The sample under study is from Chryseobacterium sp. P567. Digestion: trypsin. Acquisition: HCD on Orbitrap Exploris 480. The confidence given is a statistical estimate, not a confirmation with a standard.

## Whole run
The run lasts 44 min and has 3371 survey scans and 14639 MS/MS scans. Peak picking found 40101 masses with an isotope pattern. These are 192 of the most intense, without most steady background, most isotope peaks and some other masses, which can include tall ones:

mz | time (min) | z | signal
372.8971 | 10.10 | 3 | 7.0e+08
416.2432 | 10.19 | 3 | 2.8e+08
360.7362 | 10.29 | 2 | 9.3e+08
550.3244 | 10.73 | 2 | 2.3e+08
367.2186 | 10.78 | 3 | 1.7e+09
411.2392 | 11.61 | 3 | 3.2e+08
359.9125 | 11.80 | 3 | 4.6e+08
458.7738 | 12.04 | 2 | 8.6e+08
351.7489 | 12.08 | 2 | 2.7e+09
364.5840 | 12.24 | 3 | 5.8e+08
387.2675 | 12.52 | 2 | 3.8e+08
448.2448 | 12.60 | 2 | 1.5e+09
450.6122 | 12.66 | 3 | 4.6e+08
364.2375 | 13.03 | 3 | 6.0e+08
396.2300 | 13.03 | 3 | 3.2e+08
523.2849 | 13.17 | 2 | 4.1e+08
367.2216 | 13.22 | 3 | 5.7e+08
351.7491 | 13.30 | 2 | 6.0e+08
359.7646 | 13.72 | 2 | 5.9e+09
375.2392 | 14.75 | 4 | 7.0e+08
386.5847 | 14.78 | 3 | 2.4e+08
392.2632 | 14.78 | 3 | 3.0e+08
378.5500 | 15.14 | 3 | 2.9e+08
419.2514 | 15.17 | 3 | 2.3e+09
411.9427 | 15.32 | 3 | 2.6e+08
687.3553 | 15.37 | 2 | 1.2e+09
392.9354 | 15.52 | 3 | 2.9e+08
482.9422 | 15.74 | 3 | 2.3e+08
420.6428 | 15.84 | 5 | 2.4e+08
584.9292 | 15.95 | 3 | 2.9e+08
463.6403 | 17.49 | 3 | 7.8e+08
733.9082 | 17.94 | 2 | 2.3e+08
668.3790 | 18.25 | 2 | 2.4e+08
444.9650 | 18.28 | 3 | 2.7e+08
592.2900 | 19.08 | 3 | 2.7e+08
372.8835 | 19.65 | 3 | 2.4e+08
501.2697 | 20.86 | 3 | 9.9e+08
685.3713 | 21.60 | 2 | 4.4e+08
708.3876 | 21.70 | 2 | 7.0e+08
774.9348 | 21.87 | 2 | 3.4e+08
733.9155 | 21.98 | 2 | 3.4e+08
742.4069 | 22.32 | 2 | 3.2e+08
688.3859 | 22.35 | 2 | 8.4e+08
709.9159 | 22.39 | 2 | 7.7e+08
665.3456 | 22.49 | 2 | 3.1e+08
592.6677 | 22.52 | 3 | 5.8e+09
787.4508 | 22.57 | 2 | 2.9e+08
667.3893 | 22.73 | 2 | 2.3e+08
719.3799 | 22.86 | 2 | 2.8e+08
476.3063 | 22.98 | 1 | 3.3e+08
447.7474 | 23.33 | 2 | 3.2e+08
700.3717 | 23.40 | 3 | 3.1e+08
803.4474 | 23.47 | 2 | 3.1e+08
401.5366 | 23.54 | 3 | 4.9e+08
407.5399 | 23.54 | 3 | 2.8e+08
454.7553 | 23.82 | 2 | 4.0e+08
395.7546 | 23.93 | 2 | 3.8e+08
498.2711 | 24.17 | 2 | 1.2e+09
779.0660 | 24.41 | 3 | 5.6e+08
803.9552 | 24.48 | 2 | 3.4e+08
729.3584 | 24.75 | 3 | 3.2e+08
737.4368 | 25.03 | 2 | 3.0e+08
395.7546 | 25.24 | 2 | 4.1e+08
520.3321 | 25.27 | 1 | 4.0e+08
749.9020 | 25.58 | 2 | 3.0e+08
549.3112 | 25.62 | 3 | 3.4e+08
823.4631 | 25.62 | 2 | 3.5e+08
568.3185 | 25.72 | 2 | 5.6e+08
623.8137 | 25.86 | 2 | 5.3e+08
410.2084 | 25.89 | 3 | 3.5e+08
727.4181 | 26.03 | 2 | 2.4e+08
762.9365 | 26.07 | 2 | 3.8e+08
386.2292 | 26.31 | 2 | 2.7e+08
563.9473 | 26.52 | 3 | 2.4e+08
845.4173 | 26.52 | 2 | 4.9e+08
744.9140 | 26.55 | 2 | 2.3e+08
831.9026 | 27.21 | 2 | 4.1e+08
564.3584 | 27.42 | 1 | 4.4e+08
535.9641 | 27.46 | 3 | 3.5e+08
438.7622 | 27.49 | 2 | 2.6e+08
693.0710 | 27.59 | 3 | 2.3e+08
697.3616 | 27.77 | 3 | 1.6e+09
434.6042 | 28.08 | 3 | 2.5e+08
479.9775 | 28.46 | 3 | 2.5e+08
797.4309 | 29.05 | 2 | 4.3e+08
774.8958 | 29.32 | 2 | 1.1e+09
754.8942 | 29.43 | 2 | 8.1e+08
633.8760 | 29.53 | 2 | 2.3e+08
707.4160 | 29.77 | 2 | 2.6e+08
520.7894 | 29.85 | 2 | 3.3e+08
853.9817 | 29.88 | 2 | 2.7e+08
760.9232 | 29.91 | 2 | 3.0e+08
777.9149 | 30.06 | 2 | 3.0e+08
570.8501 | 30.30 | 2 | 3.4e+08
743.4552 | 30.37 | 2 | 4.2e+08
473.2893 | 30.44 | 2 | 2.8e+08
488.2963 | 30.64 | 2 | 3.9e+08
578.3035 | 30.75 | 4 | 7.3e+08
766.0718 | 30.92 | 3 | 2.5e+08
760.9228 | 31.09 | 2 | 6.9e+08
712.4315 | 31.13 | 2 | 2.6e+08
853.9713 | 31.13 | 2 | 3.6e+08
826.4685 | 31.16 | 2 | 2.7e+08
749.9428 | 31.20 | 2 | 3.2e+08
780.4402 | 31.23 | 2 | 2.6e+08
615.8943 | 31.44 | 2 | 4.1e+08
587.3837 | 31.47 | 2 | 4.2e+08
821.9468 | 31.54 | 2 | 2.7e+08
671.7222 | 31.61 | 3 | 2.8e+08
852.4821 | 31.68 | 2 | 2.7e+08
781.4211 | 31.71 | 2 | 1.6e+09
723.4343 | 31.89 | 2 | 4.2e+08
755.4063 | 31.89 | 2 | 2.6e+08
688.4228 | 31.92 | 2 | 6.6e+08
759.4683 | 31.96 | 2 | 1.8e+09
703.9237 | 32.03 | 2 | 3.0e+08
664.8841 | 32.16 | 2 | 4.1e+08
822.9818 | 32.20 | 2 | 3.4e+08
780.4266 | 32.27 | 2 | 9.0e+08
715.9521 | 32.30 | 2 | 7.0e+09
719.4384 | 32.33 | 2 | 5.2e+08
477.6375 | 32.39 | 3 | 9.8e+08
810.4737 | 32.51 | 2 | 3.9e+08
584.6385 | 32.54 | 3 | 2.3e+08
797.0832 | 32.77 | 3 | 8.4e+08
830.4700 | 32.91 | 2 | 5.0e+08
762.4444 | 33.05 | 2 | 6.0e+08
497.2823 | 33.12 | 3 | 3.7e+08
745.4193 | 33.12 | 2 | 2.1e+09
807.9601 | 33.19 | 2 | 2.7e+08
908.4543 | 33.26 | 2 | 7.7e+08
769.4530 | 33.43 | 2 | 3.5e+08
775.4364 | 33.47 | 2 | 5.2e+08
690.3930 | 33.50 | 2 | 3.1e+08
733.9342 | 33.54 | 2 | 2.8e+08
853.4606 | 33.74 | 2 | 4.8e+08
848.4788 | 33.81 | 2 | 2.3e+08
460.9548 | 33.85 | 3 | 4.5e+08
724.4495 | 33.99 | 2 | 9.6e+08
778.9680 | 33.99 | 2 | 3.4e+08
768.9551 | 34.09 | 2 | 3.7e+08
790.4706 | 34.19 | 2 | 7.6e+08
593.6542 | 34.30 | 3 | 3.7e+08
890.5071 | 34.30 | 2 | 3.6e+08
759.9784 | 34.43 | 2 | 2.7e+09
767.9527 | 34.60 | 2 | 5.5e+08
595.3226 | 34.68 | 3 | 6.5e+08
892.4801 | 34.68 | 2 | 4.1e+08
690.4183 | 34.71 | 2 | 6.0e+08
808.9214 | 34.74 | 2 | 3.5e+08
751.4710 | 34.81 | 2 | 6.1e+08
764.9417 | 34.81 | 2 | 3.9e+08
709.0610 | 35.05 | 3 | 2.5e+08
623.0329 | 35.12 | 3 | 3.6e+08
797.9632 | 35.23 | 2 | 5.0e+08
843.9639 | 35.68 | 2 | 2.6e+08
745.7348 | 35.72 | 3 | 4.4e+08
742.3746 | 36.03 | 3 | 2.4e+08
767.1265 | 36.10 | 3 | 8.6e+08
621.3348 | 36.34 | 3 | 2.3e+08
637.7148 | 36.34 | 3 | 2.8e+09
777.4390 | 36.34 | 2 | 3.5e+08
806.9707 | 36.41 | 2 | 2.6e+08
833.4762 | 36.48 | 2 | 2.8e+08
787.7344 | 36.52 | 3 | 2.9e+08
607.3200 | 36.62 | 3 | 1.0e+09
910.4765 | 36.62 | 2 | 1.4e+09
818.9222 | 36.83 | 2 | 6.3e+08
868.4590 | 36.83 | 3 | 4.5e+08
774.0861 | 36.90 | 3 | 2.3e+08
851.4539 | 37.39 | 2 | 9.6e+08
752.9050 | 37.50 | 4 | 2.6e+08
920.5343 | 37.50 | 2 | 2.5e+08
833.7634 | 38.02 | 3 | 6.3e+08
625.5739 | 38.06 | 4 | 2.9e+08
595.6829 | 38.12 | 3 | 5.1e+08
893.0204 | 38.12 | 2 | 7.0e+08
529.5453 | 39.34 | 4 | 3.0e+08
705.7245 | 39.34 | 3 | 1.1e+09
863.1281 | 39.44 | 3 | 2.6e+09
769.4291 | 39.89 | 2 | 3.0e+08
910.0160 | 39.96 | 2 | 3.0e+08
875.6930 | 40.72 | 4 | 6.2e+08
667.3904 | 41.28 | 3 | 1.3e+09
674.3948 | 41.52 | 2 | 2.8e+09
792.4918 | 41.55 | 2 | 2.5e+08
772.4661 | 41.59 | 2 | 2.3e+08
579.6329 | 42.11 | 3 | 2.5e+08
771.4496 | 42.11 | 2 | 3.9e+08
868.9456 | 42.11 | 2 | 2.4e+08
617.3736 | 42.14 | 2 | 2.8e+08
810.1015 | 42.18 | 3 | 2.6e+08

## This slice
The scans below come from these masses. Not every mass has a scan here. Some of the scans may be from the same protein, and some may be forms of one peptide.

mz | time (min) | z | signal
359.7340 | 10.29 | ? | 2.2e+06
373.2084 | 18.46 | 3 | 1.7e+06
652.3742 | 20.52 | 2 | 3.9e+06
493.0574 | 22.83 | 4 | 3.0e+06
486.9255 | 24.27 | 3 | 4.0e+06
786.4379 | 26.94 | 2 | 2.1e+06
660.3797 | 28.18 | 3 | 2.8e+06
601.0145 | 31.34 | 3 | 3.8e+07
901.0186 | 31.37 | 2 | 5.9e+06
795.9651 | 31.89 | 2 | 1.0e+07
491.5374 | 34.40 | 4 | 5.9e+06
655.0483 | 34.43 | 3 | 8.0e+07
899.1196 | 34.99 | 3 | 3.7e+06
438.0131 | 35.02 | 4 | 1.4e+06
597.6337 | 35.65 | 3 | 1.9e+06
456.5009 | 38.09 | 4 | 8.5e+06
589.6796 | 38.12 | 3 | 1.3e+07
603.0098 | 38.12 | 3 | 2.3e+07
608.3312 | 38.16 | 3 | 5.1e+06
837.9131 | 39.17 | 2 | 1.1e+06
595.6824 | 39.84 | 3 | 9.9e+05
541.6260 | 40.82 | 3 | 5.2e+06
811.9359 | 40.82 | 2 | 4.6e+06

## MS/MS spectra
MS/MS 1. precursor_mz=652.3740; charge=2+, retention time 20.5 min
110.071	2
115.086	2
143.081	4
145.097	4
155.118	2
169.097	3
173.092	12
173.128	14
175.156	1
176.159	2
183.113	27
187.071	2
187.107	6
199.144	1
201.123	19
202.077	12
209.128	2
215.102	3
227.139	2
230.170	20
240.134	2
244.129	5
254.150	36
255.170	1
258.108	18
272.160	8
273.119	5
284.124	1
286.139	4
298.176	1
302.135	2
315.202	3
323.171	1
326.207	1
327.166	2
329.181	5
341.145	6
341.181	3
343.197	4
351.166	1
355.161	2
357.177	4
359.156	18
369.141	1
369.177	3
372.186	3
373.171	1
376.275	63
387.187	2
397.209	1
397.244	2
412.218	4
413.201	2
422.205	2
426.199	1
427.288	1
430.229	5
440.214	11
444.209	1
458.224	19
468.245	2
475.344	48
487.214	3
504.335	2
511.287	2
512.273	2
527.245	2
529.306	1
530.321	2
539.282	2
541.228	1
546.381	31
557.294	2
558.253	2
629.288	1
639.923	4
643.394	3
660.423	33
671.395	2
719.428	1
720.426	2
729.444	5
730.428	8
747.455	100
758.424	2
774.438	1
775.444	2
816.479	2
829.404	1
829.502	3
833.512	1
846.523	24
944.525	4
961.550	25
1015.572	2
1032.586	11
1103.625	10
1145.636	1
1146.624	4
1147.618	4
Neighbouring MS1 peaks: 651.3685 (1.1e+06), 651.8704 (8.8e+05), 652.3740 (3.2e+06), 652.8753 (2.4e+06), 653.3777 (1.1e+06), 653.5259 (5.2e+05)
Sequence: VTAADVSNAVK[TMT6plex] [99%]
Fragment annotation: 115.086 (internal-AA-28); 143.081 (internal-AA); 145.097 (internal-TA-28); 169.097 (internal-VS-18); 173.092 (internal-TA); 173.128 (a2); 183.113 (b2-18); 187.071 (internal-AD); 187.107 (internal-VS); 201.123 (b2); 215.102 (internal-DV); 230.170 (tag ion); 244.129 (internal-TAA); 254.150 (b3-18); 258.108 (internal-AAD); 272.160 (b3); 273.119 (internal-SNA); 284.124 (internal-DVS-18); 286.139 (internal-ADV); 302.135 (internal-DVS); 315.202 (a4); 343.197 (b4); 357.177 (internal-AADV); 359.156 (internal-TAAD); 372.186 (internal-VSNA); 373.171 (internal-ADVS); 376.275 (y1); 430.229 (a5); 440.214 (b5-18); 458.224 (b5); 475.344 (y2); 539.282 (b6-18); 546.381 (y3); 557.294 (b6); 643.394 (y4-17); 660.423 (y4); 729.444 (y5-18); 730.428 (y5-17); 747.455 (y5); 829.404 (b9); 829.502 (y6-17); 846.523 (y6); 944.525 (y7-17); 961.550 (y7); 1032.586 (y8); 1103.625 (y9)

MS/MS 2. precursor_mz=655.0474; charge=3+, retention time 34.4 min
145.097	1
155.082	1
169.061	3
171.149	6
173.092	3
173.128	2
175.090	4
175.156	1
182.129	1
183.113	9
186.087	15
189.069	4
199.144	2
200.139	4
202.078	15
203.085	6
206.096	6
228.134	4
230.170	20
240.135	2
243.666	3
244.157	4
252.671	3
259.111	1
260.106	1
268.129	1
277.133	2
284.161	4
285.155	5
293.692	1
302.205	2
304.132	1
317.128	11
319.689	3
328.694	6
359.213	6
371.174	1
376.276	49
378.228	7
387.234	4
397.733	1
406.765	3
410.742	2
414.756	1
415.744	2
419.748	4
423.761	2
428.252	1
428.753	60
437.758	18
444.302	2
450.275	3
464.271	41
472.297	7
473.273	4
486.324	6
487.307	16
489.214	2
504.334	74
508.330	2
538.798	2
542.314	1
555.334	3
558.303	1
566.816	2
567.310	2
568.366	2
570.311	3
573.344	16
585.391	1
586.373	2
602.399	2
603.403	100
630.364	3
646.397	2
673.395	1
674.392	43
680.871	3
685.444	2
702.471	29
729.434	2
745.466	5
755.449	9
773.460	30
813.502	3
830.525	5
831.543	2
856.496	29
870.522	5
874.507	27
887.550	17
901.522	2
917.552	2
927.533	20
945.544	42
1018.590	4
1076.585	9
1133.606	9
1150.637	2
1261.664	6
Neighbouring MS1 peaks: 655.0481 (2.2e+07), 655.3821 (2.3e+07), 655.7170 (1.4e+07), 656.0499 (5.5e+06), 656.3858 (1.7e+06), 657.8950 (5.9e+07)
Sequence: [TMT6plex]-ELTTVTAMGQVVQK[TMT6plex] [99%]
Fragment annotation: 145.097 (internal-TA-28); 155.082 (internal-TA-18); 171.149 (internal-VV-28); 173.092 (internal-TA); 175.090 (internal-AM-28); 186.087 (internal-GQ); 189.069 (internal-MG); 199.144 (internal-VV); 200.139 (internal-QV-28); 203.085 (internal-AM); 228.134 (internal-QV); 230.170 (tag ion); 244.157 (y2-17^2); 252.671 (y2^2); 260.106 (internal-AMG); 285.155 (internal-GQV); 293.692 (y3-17^2); 302.205 (y3^2); 304.132 (internal-TAM); 317.128 (internal-MGQ); 359.213 (b1); 376.276 (y1); 444.302 (a2); 464.271 (y11^3); 472.297 (b2); 486.324 (y2-18); 487.307 (y2-17); 504.334 (y2); 555.334 (b3-18); 573.344 (b3); 585.391 (y3-18); 586.373 (y3-17); 603.403 (y3); 646.397 (a4); 674.392 (b4); 685.444 (y4-17); 702.471 (y4); 745.466 (a5); 755.449 (b5-18); 773.460 (b5); 813.502 (y5-17); 830.525 (y5); 856.496 (b6-18); 870.522 (y6-17); 874.507 (b6); 887.550 (y6); 917.552 (a7); 927.533 (b7-18); 945.544 (b7); 1018.590 (y7); 1076.585 (b8); 1133.606 (b9); 1261.664 (b10)

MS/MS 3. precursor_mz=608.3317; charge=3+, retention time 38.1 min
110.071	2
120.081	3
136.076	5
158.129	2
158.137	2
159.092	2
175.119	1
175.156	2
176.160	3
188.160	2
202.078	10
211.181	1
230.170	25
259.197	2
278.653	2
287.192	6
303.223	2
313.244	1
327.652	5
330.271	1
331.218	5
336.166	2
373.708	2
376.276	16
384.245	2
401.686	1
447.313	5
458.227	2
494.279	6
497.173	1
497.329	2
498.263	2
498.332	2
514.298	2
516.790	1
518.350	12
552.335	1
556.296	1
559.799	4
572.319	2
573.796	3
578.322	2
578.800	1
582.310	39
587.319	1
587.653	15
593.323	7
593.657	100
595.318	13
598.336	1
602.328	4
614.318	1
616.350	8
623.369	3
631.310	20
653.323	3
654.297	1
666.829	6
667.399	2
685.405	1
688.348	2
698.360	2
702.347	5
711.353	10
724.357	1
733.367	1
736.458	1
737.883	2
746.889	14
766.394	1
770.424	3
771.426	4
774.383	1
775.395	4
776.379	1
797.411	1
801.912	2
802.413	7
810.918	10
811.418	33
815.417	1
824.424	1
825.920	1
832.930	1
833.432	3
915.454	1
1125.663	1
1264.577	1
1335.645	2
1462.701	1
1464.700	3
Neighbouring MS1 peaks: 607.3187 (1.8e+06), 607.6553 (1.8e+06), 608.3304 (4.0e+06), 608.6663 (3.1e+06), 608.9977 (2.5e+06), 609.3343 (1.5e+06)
Sequence: [TMT6plex]-TPPAAIQLMDAAK[TMT6plex] plus a calcium ion in place of two protons (+37.947 Da), site not determined [90%]
Fragment annotation: 230.170 (tag ion); 303.223 (a1); 327.652 (y4-17^2); 331.218 (b1); 336.166 (y4^2); 376.276 (y1); 401.686 (y5^2); 447.313 (y2); 458.227 (y6^2); 497.329 (a3); 498.263 (y12^3); 518.350 (y3); 578.800 (y8^2); 602.328 (prec-18^3); 614.318 (y9^2); 654.297 (y4-17); 667.399 (b5); 698.360 (y11^2); 737.883 (y12-18^2); 746.889 (y12^2); 915.454 (y6)

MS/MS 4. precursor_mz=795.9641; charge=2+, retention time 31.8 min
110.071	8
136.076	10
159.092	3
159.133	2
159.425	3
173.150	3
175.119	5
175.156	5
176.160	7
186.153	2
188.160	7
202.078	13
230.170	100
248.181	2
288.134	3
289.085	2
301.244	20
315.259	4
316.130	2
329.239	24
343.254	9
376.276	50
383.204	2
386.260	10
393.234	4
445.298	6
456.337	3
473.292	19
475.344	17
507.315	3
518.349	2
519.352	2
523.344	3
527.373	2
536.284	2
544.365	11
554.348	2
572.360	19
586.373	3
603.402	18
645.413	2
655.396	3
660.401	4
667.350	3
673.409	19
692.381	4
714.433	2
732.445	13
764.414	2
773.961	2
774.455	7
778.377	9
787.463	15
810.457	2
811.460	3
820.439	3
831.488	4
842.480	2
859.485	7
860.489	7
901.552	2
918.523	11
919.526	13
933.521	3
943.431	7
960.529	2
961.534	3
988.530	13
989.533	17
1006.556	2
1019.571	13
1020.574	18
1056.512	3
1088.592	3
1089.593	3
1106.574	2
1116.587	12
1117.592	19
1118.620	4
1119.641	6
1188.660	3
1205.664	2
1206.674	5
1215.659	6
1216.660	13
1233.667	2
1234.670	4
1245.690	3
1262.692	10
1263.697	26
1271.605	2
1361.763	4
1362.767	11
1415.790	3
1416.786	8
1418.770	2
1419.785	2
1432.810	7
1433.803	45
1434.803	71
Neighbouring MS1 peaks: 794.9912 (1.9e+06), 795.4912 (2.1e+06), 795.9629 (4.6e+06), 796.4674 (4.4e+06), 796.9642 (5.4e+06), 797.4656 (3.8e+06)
Sequence: [TMT6plex]-VGSVTWEQVK[TMT6plex] [99%]
Fragment annotation: 159.092 (imm. W); 230.170 (tag ion); 301.244 (a1); 329.239 (b1); 376.276 (y1); 386.260 (b2); 445.298 (a3); 473.292 (b3); 475.344 (y2); 544.365 (a4); 554.348 (b4-18); 572.360 (b4); 586.373 (y3-17); 603.402 (y3); 645.413 (a5); 655.396 (b5-18); 673.409 (b5); 714.433 (y4-18); 732.445 (y4); 831.488 (a6); 859.485 (b6); 860.489 (b6 M+1); 918.523 (y5); 960.529 (a7); 988.530 (b7); 1019.571 (y6); 1088.592 (a8); 1089.593 (a8 M+1); 1116.587 (b8); 1205.664 (y8); 1215.659 (b9); 1262.692 (y9)

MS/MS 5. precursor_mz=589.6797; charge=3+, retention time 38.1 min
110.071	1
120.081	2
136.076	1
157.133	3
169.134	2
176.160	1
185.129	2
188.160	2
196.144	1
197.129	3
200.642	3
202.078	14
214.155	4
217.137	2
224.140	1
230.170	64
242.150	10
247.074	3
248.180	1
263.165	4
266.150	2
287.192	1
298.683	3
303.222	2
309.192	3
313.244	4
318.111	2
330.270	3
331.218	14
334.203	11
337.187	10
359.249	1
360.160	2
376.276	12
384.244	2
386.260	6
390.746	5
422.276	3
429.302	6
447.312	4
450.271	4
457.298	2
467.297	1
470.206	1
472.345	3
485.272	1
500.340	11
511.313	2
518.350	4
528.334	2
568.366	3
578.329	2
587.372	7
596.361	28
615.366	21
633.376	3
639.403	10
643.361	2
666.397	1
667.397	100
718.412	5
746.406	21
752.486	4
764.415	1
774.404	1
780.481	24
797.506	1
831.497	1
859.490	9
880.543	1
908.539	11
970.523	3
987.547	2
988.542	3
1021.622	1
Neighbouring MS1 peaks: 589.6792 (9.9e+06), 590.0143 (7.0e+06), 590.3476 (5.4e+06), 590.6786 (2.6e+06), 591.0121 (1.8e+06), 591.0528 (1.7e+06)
Relative to scan 3, the neutral mass is about 55.96 Da lighter. Shared peaks include scan 3's b1, b5, y1, y2 and y3. Shifted by that mass: that scan's y6 to 859.490.
Sequence: [TMT6plex]-TPPAAIQLMD[Dehydrated]AAK[TMT6plex] [85%]
Fragment annotation: 157.133 (internal-AI-28); 185.129 (internal-AI); 214.155 (internal-IQ-28); 230.170 (tag ion); 242.150 (internal-IQ); 266.150 (internal-PPA); 303.222 (a1); 331.218 (b1); 337.187 (internal-PPAA); 359.249 (y1-17); 376.276 (y1); 429.302 (y2-18); 447.312 (y2); 450.271 (internal-PPAAI); 470.206 (internal-QLMD[Dehydrated]); 485.272 (y7-18^2); 500.340 (y3-18); 518.350 (y3); 568.366 (a4); 578.329 (internal-PPAAIQ); 596.361 (b4); 615.366 (y4); 639.403 (a5); 667.397 (b5); 746.406 (y5); 752.486 (a6); 780.481 (b6); 859.490 (y6); 880.543 (a7); 908.539 (b7); 970.523 (y7-17); 987.547 (y7); 1021.622 (b8)

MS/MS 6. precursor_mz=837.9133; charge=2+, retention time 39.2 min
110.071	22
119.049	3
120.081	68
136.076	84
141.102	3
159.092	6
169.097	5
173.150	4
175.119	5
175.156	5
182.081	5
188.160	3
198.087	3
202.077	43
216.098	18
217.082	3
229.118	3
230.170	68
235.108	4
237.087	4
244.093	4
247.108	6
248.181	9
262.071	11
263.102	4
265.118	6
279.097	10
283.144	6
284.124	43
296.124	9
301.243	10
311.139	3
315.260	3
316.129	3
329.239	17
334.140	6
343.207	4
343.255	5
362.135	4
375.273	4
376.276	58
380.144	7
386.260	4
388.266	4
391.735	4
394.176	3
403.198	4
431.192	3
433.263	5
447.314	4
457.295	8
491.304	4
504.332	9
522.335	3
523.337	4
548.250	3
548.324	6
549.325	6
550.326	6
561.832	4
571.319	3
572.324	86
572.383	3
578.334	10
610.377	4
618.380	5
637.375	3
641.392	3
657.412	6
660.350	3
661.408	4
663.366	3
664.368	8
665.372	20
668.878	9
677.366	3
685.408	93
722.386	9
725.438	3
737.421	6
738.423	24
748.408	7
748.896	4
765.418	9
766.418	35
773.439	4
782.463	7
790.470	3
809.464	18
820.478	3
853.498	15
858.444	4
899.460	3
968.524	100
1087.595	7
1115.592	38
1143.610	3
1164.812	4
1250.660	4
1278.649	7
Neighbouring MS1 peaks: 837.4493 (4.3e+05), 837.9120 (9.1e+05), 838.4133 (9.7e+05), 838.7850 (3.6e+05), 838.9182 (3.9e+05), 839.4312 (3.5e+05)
Sequence: [TMT6plex]-VQDLPADFYTNY [99%]
Fragment annotation: 120.081 (imm. F); 136.076 (imm. Y); 141.102 (internal-PA-28); 169.097 (internal-PA); 182.081 (y1); 198.087 (internal-TN-18); 216.098 (internal-TN); 229.118 (internal-DL); 230.170 (tag ion); 235.108 (internal-DF-28); 244.093 (internal-QD); 247.108 (internal-YT-18); 263.102 (internal-DF); 265.118 (internal-YT); 279.097 (y2-17); 283.144 (internal-FY-28); 284.124 (internal-PAD); 296.124 (y2); 301.243 (a1); 311.139 (internal-FY); 329.239 (b1); 334.140 (internal-ADF); 380.144 (y3-17); 431.192 (internal-PADF); 457.295 (b2); 572.324 (b3); 657.412 (a4); 685.408 (b4); 782.463 (b5); 853.498 (b6); 968.524 (b7); 1087.595 (a8); 1115.592 (b8); 1250.660 (a9); 1278.649 (b9)

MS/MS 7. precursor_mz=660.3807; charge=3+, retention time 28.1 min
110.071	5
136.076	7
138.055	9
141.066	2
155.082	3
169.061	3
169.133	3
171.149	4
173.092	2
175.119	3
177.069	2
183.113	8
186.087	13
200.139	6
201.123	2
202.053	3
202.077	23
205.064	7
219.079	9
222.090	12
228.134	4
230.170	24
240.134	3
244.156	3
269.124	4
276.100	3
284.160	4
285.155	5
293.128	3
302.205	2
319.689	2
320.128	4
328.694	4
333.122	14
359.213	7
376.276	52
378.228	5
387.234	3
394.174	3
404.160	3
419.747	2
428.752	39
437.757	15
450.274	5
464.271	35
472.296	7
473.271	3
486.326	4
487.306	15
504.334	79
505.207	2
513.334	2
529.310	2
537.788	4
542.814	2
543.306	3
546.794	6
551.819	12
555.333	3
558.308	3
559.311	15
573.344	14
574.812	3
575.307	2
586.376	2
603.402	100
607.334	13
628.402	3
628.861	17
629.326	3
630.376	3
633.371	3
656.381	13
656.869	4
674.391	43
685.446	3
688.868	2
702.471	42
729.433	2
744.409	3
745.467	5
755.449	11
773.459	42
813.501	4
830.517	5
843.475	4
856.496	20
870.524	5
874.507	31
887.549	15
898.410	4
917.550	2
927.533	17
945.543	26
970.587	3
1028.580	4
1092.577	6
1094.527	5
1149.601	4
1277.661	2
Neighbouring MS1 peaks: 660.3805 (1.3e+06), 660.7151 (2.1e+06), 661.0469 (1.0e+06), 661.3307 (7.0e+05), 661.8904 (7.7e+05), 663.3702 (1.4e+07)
Relative to scan 2, this peptide measures about 16.00 Da heavier. The peaks in common include that scan's b6, b7, y1, y2, y3, y3^2, y4 and y6. Shifted by that mass: that scan's b8 to 1092.577, b9 to 1149.601, b10 to 1277.661.
Sequence: [TMT6plex]-ELTTVTAM[Oxidation]GQVVQK[TMT6plex] [99%]
Fragment annotation: 155.082 (internal-TA-18); 173.092 (internal-TA); 177.069 (internal-M[Oxidation]G-28); 183.113 (internal-TV-18); 186.087 (internal-GQ); 200.139 (internal-QV-28); 201.123 (internal-TV); 205.064 (internal-M[Oxidation]G); 219.079 (internal-AM[Oxidation]); 228.134 (internal-QV); 230.170 (tag ion); 244.156 (y2-17^2); 276.100 (internal-AM[Oxidation]G); 285.155 (internal-GQV); 302.205 (y3^2); 320.128 (internal-TAM[Oxidation]); 333.122 (internal-M[Oxidation]GQ); 359.213 (b1); 376.276 (y1); 404.160 (internal-AM[Oxidation]GQ); 472.296 (b2); 486.326 (y2-18); 487.306 (y2-17); 504.334 (y2); 555.333 (b3-18); 573.344 (b3); 586.376 (y3-17); 603.402 (y3); 656.381 (b4-18); 674.391 (b4); 685.446 (y4-17); 702.471 (y4); 745.467 (a5); 755.449 (b5-18); 773.459 (b5); 813.501 (y5-17); 856.496 (b6-18); 870.524 (y6-17); 874.507 (b6); 887.549 (y6); 917.550 (a7); 927.533 (b7-18); 945.543 (b7); 970.587 (y7-64); 1028.580 (b8-64); 1092.577 (b8); 1149.601 (b9); 1277.661 (b10)

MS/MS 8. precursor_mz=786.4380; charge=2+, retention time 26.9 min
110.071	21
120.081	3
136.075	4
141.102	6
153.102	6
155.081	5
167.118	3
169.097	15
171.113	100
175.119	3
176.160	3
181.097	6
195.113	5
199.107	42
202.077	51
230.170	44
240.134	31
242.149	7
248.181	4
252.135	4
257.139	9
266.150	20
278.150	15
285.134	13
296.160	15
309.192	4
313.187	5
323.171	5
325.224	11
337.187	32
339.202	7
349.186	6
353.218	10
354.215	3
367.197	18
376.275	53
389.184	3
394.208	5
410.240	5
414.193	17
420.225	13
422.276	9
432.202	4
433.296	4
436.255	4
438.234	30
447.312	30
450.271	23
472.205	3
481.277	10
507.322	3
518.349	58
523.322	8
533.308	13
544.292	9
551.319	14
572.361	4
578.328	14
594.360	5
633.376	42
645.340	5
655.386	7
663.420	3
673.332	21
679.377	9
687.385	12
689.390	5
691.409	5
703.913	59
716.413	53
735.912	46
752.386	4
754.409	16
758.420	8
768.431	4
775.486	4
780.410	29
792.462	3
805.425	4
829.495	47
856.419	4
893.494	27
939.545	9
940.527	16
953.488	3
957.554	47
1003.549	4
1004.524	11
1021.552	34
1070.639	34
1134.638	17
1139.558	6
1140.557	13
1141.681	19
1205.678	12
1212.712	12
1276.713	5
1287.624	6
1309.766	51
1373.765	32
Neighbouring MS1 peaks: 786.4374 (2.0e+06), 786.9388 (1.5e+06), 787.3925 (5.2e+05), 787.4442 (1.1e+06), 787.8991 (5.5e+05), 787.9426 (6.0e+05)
Against scan 5, the neutral mass is about 195.16 Da lighter. Shared peaks include that scan's y1, y2 and y3.
Sequence: TPPAAIQLM[Oxidation]DAAK[TMT6plex] [99%]
Fragment annotation: 141.102 (internal-PA-28); 167.118 (internal-PP-28); 169.097 (internal-PA); 171.113 (a2); 181.097 (b2-18); 195.113 (internal-PP); 199.107 (b2); 230.170 (tag ion); 240.134 (internal-PAA); 242.149 (internal-IQ); 266.150 (internal-PPA); 278.150 (b3-18); 296.160 (b3); 313.187 (internal-AIQ); 337.187 (internal-PPAA); 339.202 (a4); 349.186 (b4-18); 353.218 (internal-PAAI); 367.197 (b4); 376.275 (y1); 389.184 (internal-QLM[Oxidation]); 410.240 (a5); 420.225 (b5-18); 438.234 (b5); 447.312 (y2); 450.271 (internal-PPAAI); 481.277 (internal-PAAIQ); 518.349 (y3); 523.322 (a6); 533.308 (b6-18); 551.319 (b6); 578.328 (internal-PPAAIQ); 594.360 (internal-PAAIQL); 633.376 (y4); 655.386 (y11-64^2); 679.377 (b7); 687.385 (y11^2); 703.913 (y12-64^2); 716.413 (y5-64); 735.912 (y12^2); 780.410 (y5); 792.462 (b8); 829.495 (y6-64); 893.494 (y6); 957.554 (y7-64); 1003.549 (y7-18); 1004.524 (y7-17); 1021.552 (y7); 1070.639 (y8-64); 1134.638 (y8); 1141.681 (y9-64); 1205.678 (y9); 1212.712 (y10-64); 1276.713 (y10); 1309.766 (y11-64); 1373.765 (y11)

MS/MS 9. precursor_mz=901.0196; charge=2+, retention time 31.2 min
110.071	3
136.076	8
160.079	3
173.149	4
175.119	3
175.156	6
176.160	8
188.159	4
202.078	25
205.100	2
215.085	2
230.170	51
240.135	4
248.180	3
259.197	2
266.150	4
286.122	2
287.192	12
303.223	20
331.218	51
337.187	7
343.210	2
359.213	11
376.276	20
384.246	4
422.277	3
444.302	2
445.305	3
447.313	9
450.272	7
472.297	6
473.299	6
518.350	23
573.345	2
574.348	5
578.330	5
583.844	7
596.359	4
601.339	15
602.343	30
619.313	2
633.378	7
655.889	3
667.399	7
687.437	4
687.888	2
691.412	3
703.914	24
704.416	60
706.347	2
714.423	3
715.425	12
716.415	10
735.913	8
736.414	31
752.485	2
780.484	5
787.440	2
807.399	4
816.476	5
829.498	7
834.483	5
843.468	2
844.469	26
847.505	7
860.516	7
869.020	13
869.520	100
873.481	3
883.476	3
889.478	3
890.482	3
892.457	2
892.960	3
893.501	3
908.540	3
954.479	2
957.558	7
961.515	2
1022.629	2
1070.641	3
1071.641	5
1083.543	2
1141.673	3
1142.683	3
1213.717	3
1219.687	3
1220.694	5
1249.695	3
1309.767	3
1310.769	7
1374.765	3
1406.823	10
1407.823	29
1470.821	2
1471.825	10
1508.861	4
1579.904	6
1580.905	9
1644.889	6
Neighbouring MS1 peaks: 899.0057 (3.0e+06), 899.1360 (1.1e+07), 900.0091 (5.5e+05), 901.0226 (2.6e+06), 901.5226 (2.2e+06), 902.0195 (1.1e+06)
Compared with scan 8, this peptide measures about 229.16 Da heavier. The peaks in common include that scan's y1, y2, y3, y4, y6 and y12^2. Moved by the same mass: scan 8's b4 to 596.359, b5 to 667.399, b6 to 780.484, b7 to 908.540.
Sequence: [TMT6plex]-TPPAAIQLM[Oxidation]DAAK[TMT6plex] [99%]
Fragment annotation: 230.170 (tag ion); 303.223 (a1); 331.218 (b1); 376.276 (y1); 447.313 (y2); 518.350 (y3); 596.359 (b4); 633.378 (y4); 667.399 (b5); 703.914 (y12-64^2); 716.415 (y5-64); 735.913 (y12^2); 752.485 (a6); 780.484 (b6); 829.498 (y6-64); 869.020 (prec-64^2); 893.501 (y6); 908.540 (b7); 957.558 (y7-64); 1070.641 (y8-64); 1141.673 (y9-64); 1142.683 (y9-64 M+1); 1219.687 (b10-64); 1309.767 (y11-64); 1406.823 (y12-64); 1470.821 (y12)

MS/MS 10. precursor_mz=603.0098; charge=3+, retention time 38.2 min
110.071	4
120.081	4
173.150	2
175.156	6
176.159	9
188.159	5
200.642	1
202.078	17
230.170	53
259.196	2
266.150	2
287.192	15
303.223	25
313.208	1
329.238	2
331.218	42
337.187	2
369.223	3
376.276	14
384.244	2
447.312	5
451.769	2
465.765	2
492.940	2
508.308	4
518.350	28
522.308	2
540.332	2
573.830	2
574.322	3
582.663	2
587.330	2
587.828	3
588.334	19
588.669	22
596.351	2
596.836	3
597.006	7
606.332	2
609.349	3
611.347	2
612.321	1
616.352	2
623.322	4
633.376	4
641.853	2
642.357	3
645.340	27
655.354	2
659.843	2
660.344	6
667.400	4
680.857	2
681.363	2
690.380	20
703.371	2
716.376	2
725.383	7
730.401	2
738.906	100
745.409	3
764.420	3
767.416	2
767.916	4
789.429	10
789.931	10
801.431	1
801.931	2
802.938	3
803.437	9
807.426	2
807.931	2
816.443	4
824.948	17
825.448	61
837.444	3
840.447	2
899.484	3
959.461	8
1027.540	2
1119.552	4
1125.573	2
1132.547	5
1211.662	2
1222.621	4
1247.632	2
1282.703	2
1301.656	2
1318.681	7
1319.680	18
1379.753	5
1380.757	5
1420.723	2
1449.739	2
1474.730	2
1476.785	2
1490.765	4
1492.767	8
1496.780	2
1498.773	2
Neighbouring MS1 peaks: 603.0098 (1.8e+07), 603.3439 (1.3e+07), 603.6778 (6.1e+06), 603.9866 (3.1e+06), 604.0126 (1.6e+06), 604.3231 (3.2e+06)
Relative to scan 9, the neutral mass is about 5.98 Da heavier. Shared peaks include scan 9's b1, b5, y1, y2 and y3. Moved by the same mass, divided by the ion's charge: scan 9's y6 to 899.484, y12^2 to 738.906.
Sequence: [TMT6plex]-TPPAAIQLMDAAK[TMT6plex] and a sodium ion in place of a proton (+21.982 Da), position not fixed by the fragments [90%]
Fragment annotation: 230.170 (tag ion); 266.150 (internal-PPA); 303.223 (a1); 331.218 (b1); 337.187 (internal-PPAA); 376.276 (y1); 447.312 (y2); 492.940 (y12^3); 518.350 (y3); 597.006 (prec-18^3); 606.332 (y9^2); 641.853 (y10^2); 642.357 (y10^2 M+1); 655.354 (y4); 667.400 (b5); 690.380 (y11^2); 738.906 (y12^2); 899.484 (y6); 1027.540 (y7); 1211.662 (y9); 1282.703 (y10); 1379.753 (y11); 1380.757 (y11 M+1)

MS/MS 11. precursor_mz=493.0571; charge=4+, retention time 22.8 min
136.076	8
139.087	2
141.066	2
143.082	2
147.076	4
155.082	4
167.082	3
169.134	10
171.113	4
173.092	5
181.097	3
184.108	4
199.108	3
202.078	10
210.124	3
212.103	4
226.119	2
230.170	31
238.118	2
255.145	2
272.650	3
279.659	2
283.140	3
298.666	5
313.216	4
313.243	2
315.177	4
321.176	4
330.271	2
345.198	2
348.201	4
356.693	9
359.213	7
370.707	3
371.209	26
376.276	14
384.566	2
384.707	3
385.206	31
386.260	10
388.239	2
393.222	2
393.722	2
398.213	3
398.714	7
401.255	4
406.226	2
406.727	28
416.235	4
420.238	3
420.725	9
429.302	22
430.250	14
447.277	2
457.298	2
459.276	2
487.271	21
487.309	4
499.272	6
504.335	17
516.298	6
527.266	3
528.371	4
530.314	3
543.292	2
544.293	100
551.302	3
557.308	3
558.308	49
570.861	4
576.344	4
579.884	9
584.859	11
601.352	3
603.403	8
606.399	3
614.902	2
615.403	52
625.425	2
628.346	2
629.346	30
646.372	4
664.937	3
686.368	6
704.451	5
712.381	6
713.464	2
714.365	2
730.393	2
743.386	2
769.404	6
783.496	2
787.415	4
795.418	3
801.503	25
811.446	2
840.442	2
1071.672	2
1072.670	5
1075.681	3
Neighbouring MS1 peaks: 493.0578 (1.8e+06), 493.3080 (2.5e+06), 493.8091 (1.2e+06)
Sequence: [TMT6plex]-EANPVAK[TMT6plex]PTVQK[TMT6plex] [99%]
Fragment annotation: 230.170 (tag ion); 283.140 (internal-ANP); 359.213 (b1); 376.276 (y1); 401.255 (y5^2); 430.250 (b2); 487.309 (y2-17); 504.335 (y2); 516.298 (a3); 527.266 (b3-17); 528.371 (internal-VAK[TMT6plex]); 544.293 (b3); 576.344 (b7-17^2); 579.884 (y6^2); 584.859 (b7^2); 603.403 (y3); 606.399 (y7-18^2); 615.403 (y7^2); 625.425 (internal-PVAK[TMT6plex]); 664.937 (y8^2); 704.451 (y4); 713.464 (y9^2); 783.496 (y5-18); 801.503 (y5); 811.446 (b6)

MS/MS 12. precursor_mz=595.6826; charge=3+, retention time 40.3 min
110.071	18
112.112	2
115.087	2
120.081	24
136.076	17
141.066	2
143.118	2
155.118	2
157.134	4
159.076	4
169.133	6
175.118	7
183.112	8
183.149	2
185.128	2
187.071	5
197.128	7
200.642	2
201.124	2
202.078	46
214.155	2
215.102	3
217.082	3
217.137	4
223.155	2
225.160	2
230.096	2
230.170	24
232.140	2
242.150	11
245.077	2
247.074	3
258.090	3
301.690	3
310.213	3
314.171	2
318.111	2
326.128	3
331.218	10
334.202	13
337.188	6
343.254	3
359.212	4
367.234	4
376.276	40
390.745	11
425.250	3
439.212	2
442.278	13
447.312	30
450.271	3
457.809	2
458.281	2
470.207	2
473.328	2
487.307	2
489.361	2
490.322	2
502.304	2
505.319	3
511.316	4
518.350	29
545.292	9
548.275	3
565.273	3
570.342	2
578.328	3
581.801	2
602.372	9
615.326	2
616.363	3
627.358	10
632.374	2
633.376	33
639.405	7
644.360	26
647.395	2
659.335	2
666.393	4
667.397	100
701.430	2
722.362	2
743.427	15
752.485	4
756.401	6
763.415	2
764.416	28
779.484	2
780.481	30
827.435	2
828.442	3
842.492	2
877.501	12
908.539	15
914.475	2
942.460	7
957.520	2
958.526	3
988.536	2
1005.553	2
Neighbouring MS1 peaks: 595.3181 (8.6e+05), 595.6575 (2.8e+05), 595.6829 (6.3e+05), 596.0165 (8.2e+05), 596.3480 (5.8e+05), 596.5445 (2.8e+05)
Compared with scan 9, this peptide measures about 16.00 Da lighter. The peaks in common include that scan's b1, b5, b6, b7, y1, y2, y3 and y4. Moved by the same mass: scan 9's y6 to 877.501.
Sequence: [TMT6plex]-TPPAAIQLMDAAK[TMT6plex] [99%]
Fragment annotation: 157.134 (internal-AI-28); 159.076 (internal-DA-28); 185.128 (internal-AI); 187.071 (internal-DA); 214.155 (internal-IQ-28); 230.170 (tag ion); 242.150 (internal-IQ); 247.074 (internal-MD); 318.111 (internal-MDA); 331.218 (b1); 337.188 (internal-PPAA); 376.276 (y1); 447.312 (y2); 450.271 (internal-PPAAI); 518.350 (y3); 578.328 (internal-PPAAIQ); 633.376 (y4); 639.405 (a5); 667.397 (b5); 752.485 (a6); 764.416 (y5); 780.481 (b6); 877.501 (y6); 908.539 (b7); 988.536 (y7-17); 1005.553 (y7)

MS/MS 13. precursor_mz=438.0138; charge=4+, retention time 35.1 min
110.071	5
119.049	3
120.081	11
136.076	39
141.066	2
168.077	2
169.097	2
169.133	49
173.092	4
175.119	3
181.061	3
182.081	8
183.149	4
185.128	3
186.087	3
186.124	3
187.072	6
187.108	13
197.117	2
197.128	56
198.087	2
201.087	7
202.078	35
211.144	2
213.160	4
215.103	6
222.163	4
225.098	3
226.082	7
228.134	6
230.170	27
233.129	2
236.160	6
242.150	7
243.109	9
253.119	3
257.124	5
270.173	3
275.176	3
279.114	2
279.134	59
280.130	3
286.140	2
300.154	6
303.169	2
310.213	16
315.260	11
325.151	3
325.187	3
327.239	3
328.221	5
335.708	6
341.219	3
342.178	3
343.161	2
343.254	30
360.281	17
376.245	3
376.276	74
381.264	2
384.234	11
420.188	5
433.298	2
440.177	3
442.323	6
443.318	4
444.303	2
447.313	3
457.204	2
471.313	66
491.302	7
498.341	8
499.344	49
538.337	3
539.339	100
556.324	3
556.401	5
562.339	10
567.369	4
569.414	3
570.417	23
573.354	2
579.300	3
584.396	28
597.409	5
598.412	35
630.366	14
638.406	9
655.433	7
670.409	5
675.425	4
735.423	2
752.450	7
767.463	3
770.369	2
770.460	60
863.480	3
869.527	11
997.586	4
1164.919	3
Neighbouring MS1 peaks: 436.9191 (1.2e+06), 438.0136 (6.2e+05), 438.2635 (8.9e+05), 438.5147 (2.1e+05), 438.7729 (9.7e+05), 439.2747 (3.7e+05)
Sequence: [TMT6plex]-IQLADVQNVYK[TMT6plex] [99%]
Fragment annotation: 136.076 (imm. Y); 185.128 (internal-LA); 187.072 (internal-AD); 187.108 (internal-DV-28); 215.103 (internal-DV); 228.134 (internal-VQ); 230.170 (tag ion); 242.150 (internal-QL); 243.109 (internal-QN); 270.173 (y2^2); 286.140 (internal-ADV); 300.154 (internal-LAD); 315.260 (a1); 342.178 (internal-VQN); 343.161 (internal-DVQ); 343.254 (b1); 376.276 (y1); 443.318 (a2); 457.204 (internal-DVQN); 471.313 (b2); 539.339 (y2); 556.401 (a3); 567.369 (b3-17); 584.396 (b3); 638.406 (y3); 655.433 (b4); 735.423 (y4-17); 752.450 (y4); 770.460 (b5); 863.480 (y5-17); 869.527 (b6); 997.586 (b7)

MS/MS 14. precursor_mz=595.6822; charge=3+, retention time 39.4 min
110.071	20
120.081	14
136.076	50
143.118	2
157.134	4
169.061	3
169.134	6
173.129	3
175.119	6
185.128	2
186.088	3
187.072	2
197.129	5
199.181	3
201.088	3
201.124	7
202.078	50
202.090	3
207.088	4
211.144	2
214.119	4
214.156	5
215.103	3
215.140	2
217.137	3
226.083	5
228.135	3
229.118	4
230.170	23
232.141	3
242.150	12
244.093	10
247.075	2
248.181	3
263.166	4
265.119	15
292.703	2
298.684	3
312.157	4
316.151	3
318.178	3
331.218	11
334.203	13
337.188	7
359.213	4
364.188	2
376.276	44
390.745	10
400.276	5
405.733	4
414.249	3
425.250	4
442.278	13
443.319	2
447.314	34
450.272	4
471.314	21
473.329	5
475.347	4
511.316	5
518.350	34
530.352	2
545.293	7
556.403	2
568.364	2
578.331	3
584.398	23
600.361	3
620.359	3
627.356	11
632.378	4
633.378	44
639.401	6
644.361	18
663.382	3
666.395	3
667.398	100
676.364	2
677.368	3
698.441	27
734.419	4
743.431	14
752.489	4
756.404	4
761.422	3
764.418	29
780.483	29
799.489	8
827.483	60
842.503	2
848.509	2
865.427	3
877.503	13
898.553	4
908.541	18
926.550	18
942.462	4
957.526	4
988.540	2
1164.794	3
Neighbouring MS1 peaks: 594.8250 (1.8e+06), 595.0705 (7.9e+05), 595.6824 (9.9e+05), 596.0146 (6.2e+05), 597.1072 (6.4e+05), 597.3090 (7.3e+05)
The same precursor as scan 12. Shared peaks include that scan's b6, b7, y1, y2, y3, y4, y5 and y6.
Sequence: [TMT6plex]-TPPAAIQLMDAAK[TMT6plex] [99%]
Fragment annotation: 230.170 (tag ion); 331.218 (b1); 337.188 (internal-PPAA); 376.276 (y1); 400.276 (a2); 447.314 (y2); 450.272 (internal-PPAAI); 518.350 (y3); 578.331 (internal-PPAAIQ); 633.378 (y4); 639.401 (a5); 667.398 (b5); 752.489 (a6); 764.418 (y5); 780.483 (b6); 877.503 (y6); 908.541 (b7); 988.540 (y7-17)

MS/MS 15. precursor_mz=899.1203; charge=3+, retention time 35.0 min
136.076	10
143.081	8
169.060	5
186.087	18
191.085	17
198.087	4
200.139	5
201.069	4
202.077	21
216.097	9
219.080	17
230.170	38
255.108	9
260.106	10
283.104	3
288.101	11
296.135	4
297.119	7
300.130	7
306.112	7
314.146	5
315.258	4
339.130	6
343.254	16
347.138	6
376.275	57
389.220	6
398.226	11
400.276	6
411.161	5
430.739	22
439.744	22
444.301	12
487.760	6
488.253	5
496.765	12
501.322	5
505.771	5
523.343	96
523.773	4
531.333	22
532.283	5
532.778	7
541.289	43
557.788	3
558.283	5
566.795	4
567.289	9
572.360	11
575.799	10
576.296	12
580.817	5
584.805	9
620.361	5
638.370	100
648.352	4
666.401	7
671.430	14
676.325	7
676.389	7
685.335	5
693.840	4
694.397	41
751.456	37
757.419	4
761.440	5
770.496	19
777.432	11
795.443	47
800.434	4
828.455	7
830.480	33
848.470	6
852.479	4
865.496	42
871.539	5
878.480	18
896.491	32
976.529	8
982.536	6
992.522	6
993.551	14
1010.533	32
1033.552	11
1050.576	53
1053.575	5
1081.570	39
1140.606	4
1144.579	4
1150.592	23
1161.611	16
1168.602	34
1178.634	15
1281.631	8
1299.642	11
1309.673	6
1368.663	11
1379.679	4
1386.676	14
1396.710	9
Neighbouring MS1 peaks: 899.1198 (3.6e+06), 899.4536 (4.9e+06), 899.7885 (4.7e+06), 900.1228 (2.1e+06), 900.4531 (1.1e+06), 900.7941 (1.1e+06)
Sequence: [TMT6plex]-ITSYTTNASMSMQGQNIDFK[TMT6plex] [99%]
Fragment annotation: 136.076 (imm. Y); 186.087 (internal-NA); 191.085 (internal-SM-28); 198.087 (internal-TN-18); 201.069 (internal-SM-18); 216.097 (internal-TN); 219.080 (internal-SM); 230.170 (tag ion); 260.106 (internal-MQ); 288.101 (internal-SMS-18); 300.130 (internal-GQN); 306.112 (internal-SMS); 314.146 (internal-QGQ); 315.258 (a1); 343.254 (b1); 347.138 (internal-SMQ); 376.275 (y1); 444.301 (b2); 523.343 (y2); 531.333 (b3); 580.817 (y8-18^2); 620.361 (y3-18); 638.370 (y3); 666.401 (a4); 676.389 (b4-18); 694.397 (b4); 751.456 (y4); 777.432 (b5-18); 795.443 (b5); 848.470 (y5-17); 865.496 (y5); 878.480 (b6-18); 896.491 (b6); 976.529 (y6-17); 982.536 (a7); 992.522 (b7-18); 993.551 (y6); 1010.533 (b7); 1033.552 (y7-17); 1050.576 (y7); 1053.575 (a8); 1081.570 (b8); 1140.606 (a9); 1150.592 (b9-18); 1161.611 (y8-17); 1168.602 (b9); 1178.634 (y8); 1281.631 (b10-18); 1299.642 (b10); 1309.673 (y9); 1368.663 (b11-18); 1379.679 (y10-17); 1386.676 (b11); 1396.710 (y10)

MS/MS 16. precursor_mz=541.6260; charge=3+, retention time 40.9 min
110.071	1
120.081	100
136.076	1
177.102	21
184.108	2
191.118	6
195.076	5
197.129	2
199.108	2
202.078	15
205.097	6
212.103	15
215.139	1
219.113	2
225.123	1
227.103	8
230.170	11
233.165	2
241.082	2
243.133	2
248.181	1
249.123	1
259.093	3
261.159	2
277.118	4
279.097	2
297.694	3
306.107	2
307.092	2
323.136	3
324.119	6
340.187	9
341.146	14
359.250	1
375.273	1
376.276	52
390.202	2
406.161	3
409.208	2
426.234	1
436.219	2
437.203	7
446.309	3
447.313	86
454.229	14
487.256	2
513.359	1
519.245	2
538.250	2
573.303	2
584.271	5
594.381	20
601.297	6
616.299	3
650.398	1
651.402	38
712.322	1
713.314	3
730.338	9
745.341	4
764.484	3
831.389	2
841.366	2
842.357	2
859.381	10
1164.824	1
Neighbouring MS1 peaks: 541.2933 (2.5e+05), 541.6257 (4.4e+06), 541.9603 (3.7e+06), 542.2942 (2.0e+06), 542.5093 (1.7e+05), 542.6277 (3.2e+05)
Sequence: NPEIFEELGFAK[TMT6plex] [99%]
Fragment annotation: 120.081 (imm. F); 177.102 (internal-GF-28); 184.108 (a2); 191.118 (internal-FA-28); 195.076 (b2-17); 199.108 (internal-PE-28); 205.097 (internal-GF); 212.103 (b2); 215.139 (internal-EI-28); 219.113 (internal-FA); 225.123 (internal-EI-18); 227.103 (internal-PE); 230.170 (tag ion); 233.165 (internal-IF-28); 241.082 (internal-EE-18); 243.133 (internal-EI); 249.123 (internal-FE-28); 259.093 (internal-EE); 261.159 (internal-IF); 277.118 (internal-FE); 297.694 (y3^2); 323.136 (b3-18); 324.119 (b3-17); 340.187 (internal-PEI); 341.146 (b3); 359.250 (y1-17); 376.276 (y1); 390.202 (internal-EIF); 406.161 (internal-FEE); 426.234 (a4); 436.219 (b4-18); 437.203 (b4-17); 447.313 (y2); 454.229 (b4); 487.256 (internal-PEIF); 519.245 (internal-EIFE); 573.303 (a5); 584.271 (b5-17); 594.381 (y3); 601.297 (b5); 616.299 (internal-PEIFE); 651.402 (y4); 713.314 (b6-17); 730.338 (b6); 745.341 (internal-PEIFEE); 764.484 (y5); 831.389 (a7); 841.366 (b7-18); 842.357 (b7-17); 859.381 (b7)

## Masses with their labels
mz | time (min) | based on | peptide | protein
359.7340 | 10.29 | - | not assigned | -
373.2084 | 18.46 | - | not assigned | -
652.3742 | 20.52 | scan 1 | VTAADVSNAVK[TMT6plex] | Insulinase family protein (A0A411DQ42)
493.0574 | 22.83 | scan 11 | [TMT6plex]-EANPVAK[TMT6plex]PTVQK[TMT6plex] | Insulinase family protein (A0A411DQ42)
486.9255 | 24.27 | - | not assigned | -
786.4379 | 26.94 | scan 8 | TPPAAIQLM[Oxidation]DAAK[TMT6plex] | rplK
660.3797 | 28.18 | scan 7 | [TMT6plex]-ELTTVTAM[Oxidation]GQVVQK[TMT6plex] | Insulinase family protein (A0A411DQ42)
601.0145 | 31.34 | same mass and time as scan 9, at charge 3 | [TMT6plex]-TPPAAIQLM[Oxidation]DAAK[TMT6plex] | rplK
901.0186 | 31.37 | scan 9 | [TMT6plex]-TPPAAIQLM[Oxidation]DAAK[TMT6plex] | rplK
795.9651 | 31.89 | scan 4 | [TMT6plex]-VGSVTWEQVK[TMT6plex] | rplK
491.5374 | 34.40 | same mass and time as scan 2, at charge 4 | [TMT6plex]-ELTTVTAMGQVVQK[TMT6plex] | Insulinase family protein (A0A411DQ42)
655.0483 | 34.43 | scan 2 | [TMT6plex]-ELTTVTAMGQVVQK[TMT6plex] | Insulinase family protein (A0A411DQ42)
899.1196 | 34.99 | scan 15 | [TMT6plex]-ITSYTTNASMSMQGQNIDFK[TMT6plex] | Insulinase family protein (A0A411DQ42)
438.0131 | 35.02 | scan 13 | [TMT6plex]-IQLADVQNVYK[TMT6plex] | Insulinase family protein (A0A411DQ42)
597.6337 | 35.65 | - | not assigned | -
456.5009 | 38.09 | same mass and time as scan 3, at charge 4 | [TMT6plex]-TPPAAIQLMDAAK[TMT6plex] plus a calcium ion in place of two protons (+37.947 Da), site not determined | rplK
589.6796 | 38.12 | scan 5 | [TMT6plex]-TPPAAIQLMD[Dehydrated]AAK[TMT6plex] | rplK
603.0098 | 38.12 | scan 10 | [TMT6plex]-TPPAAIQLMDAAK[TMT6plex] with a sodium ion in place of a proton (+21.982 Da) (unlocalised) | rplK
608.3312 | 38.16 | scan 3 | [TMT6plex]-TPPAAIQLMDAAK[TMT6plex] and a calcium ion in place of two protons (+37.947 Da), position not fixed by the fragments | rplK
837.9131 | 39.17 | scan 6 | [TMT6plex]-VQDLPADFYTNY | Insulinase family protein (A0A411DQ42)
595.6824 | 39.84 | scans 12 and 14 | [TMT6plex]-TPPAAIQLMDAAK[TMT6plex] | rplK
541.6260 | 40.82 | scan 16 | NPEIFEELGFAK[TMT6plex] | Insulinase family protein (A0A411DQ42)
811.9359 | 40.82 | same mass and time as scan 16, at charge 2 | NPEIFEELGFAK[TMT6plex] | Insulinase family protein (A0A411DQ42)

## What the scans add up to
- Scans 1, 2, 6, 7, 11, 13, 15 and 16: 7 peptides of Insulinase family protein (EU348_15440, A0A411DQ42, Chryseobacterium indologenes). These scans cover residues 200-210, 399-410, 417-427, 463-474, 501-520, 529-542 and 572-583 of its 681 residues.
- Scans 3, 4, 5, 8, 9, 10, 12 and 14: 2 peptides of Large ribosomal subunit protein uL11 (rplK, A0A411DI42, Chryseobacterium indologenes). These scans cover residues 72-84 and 97-106 of its 147 residues.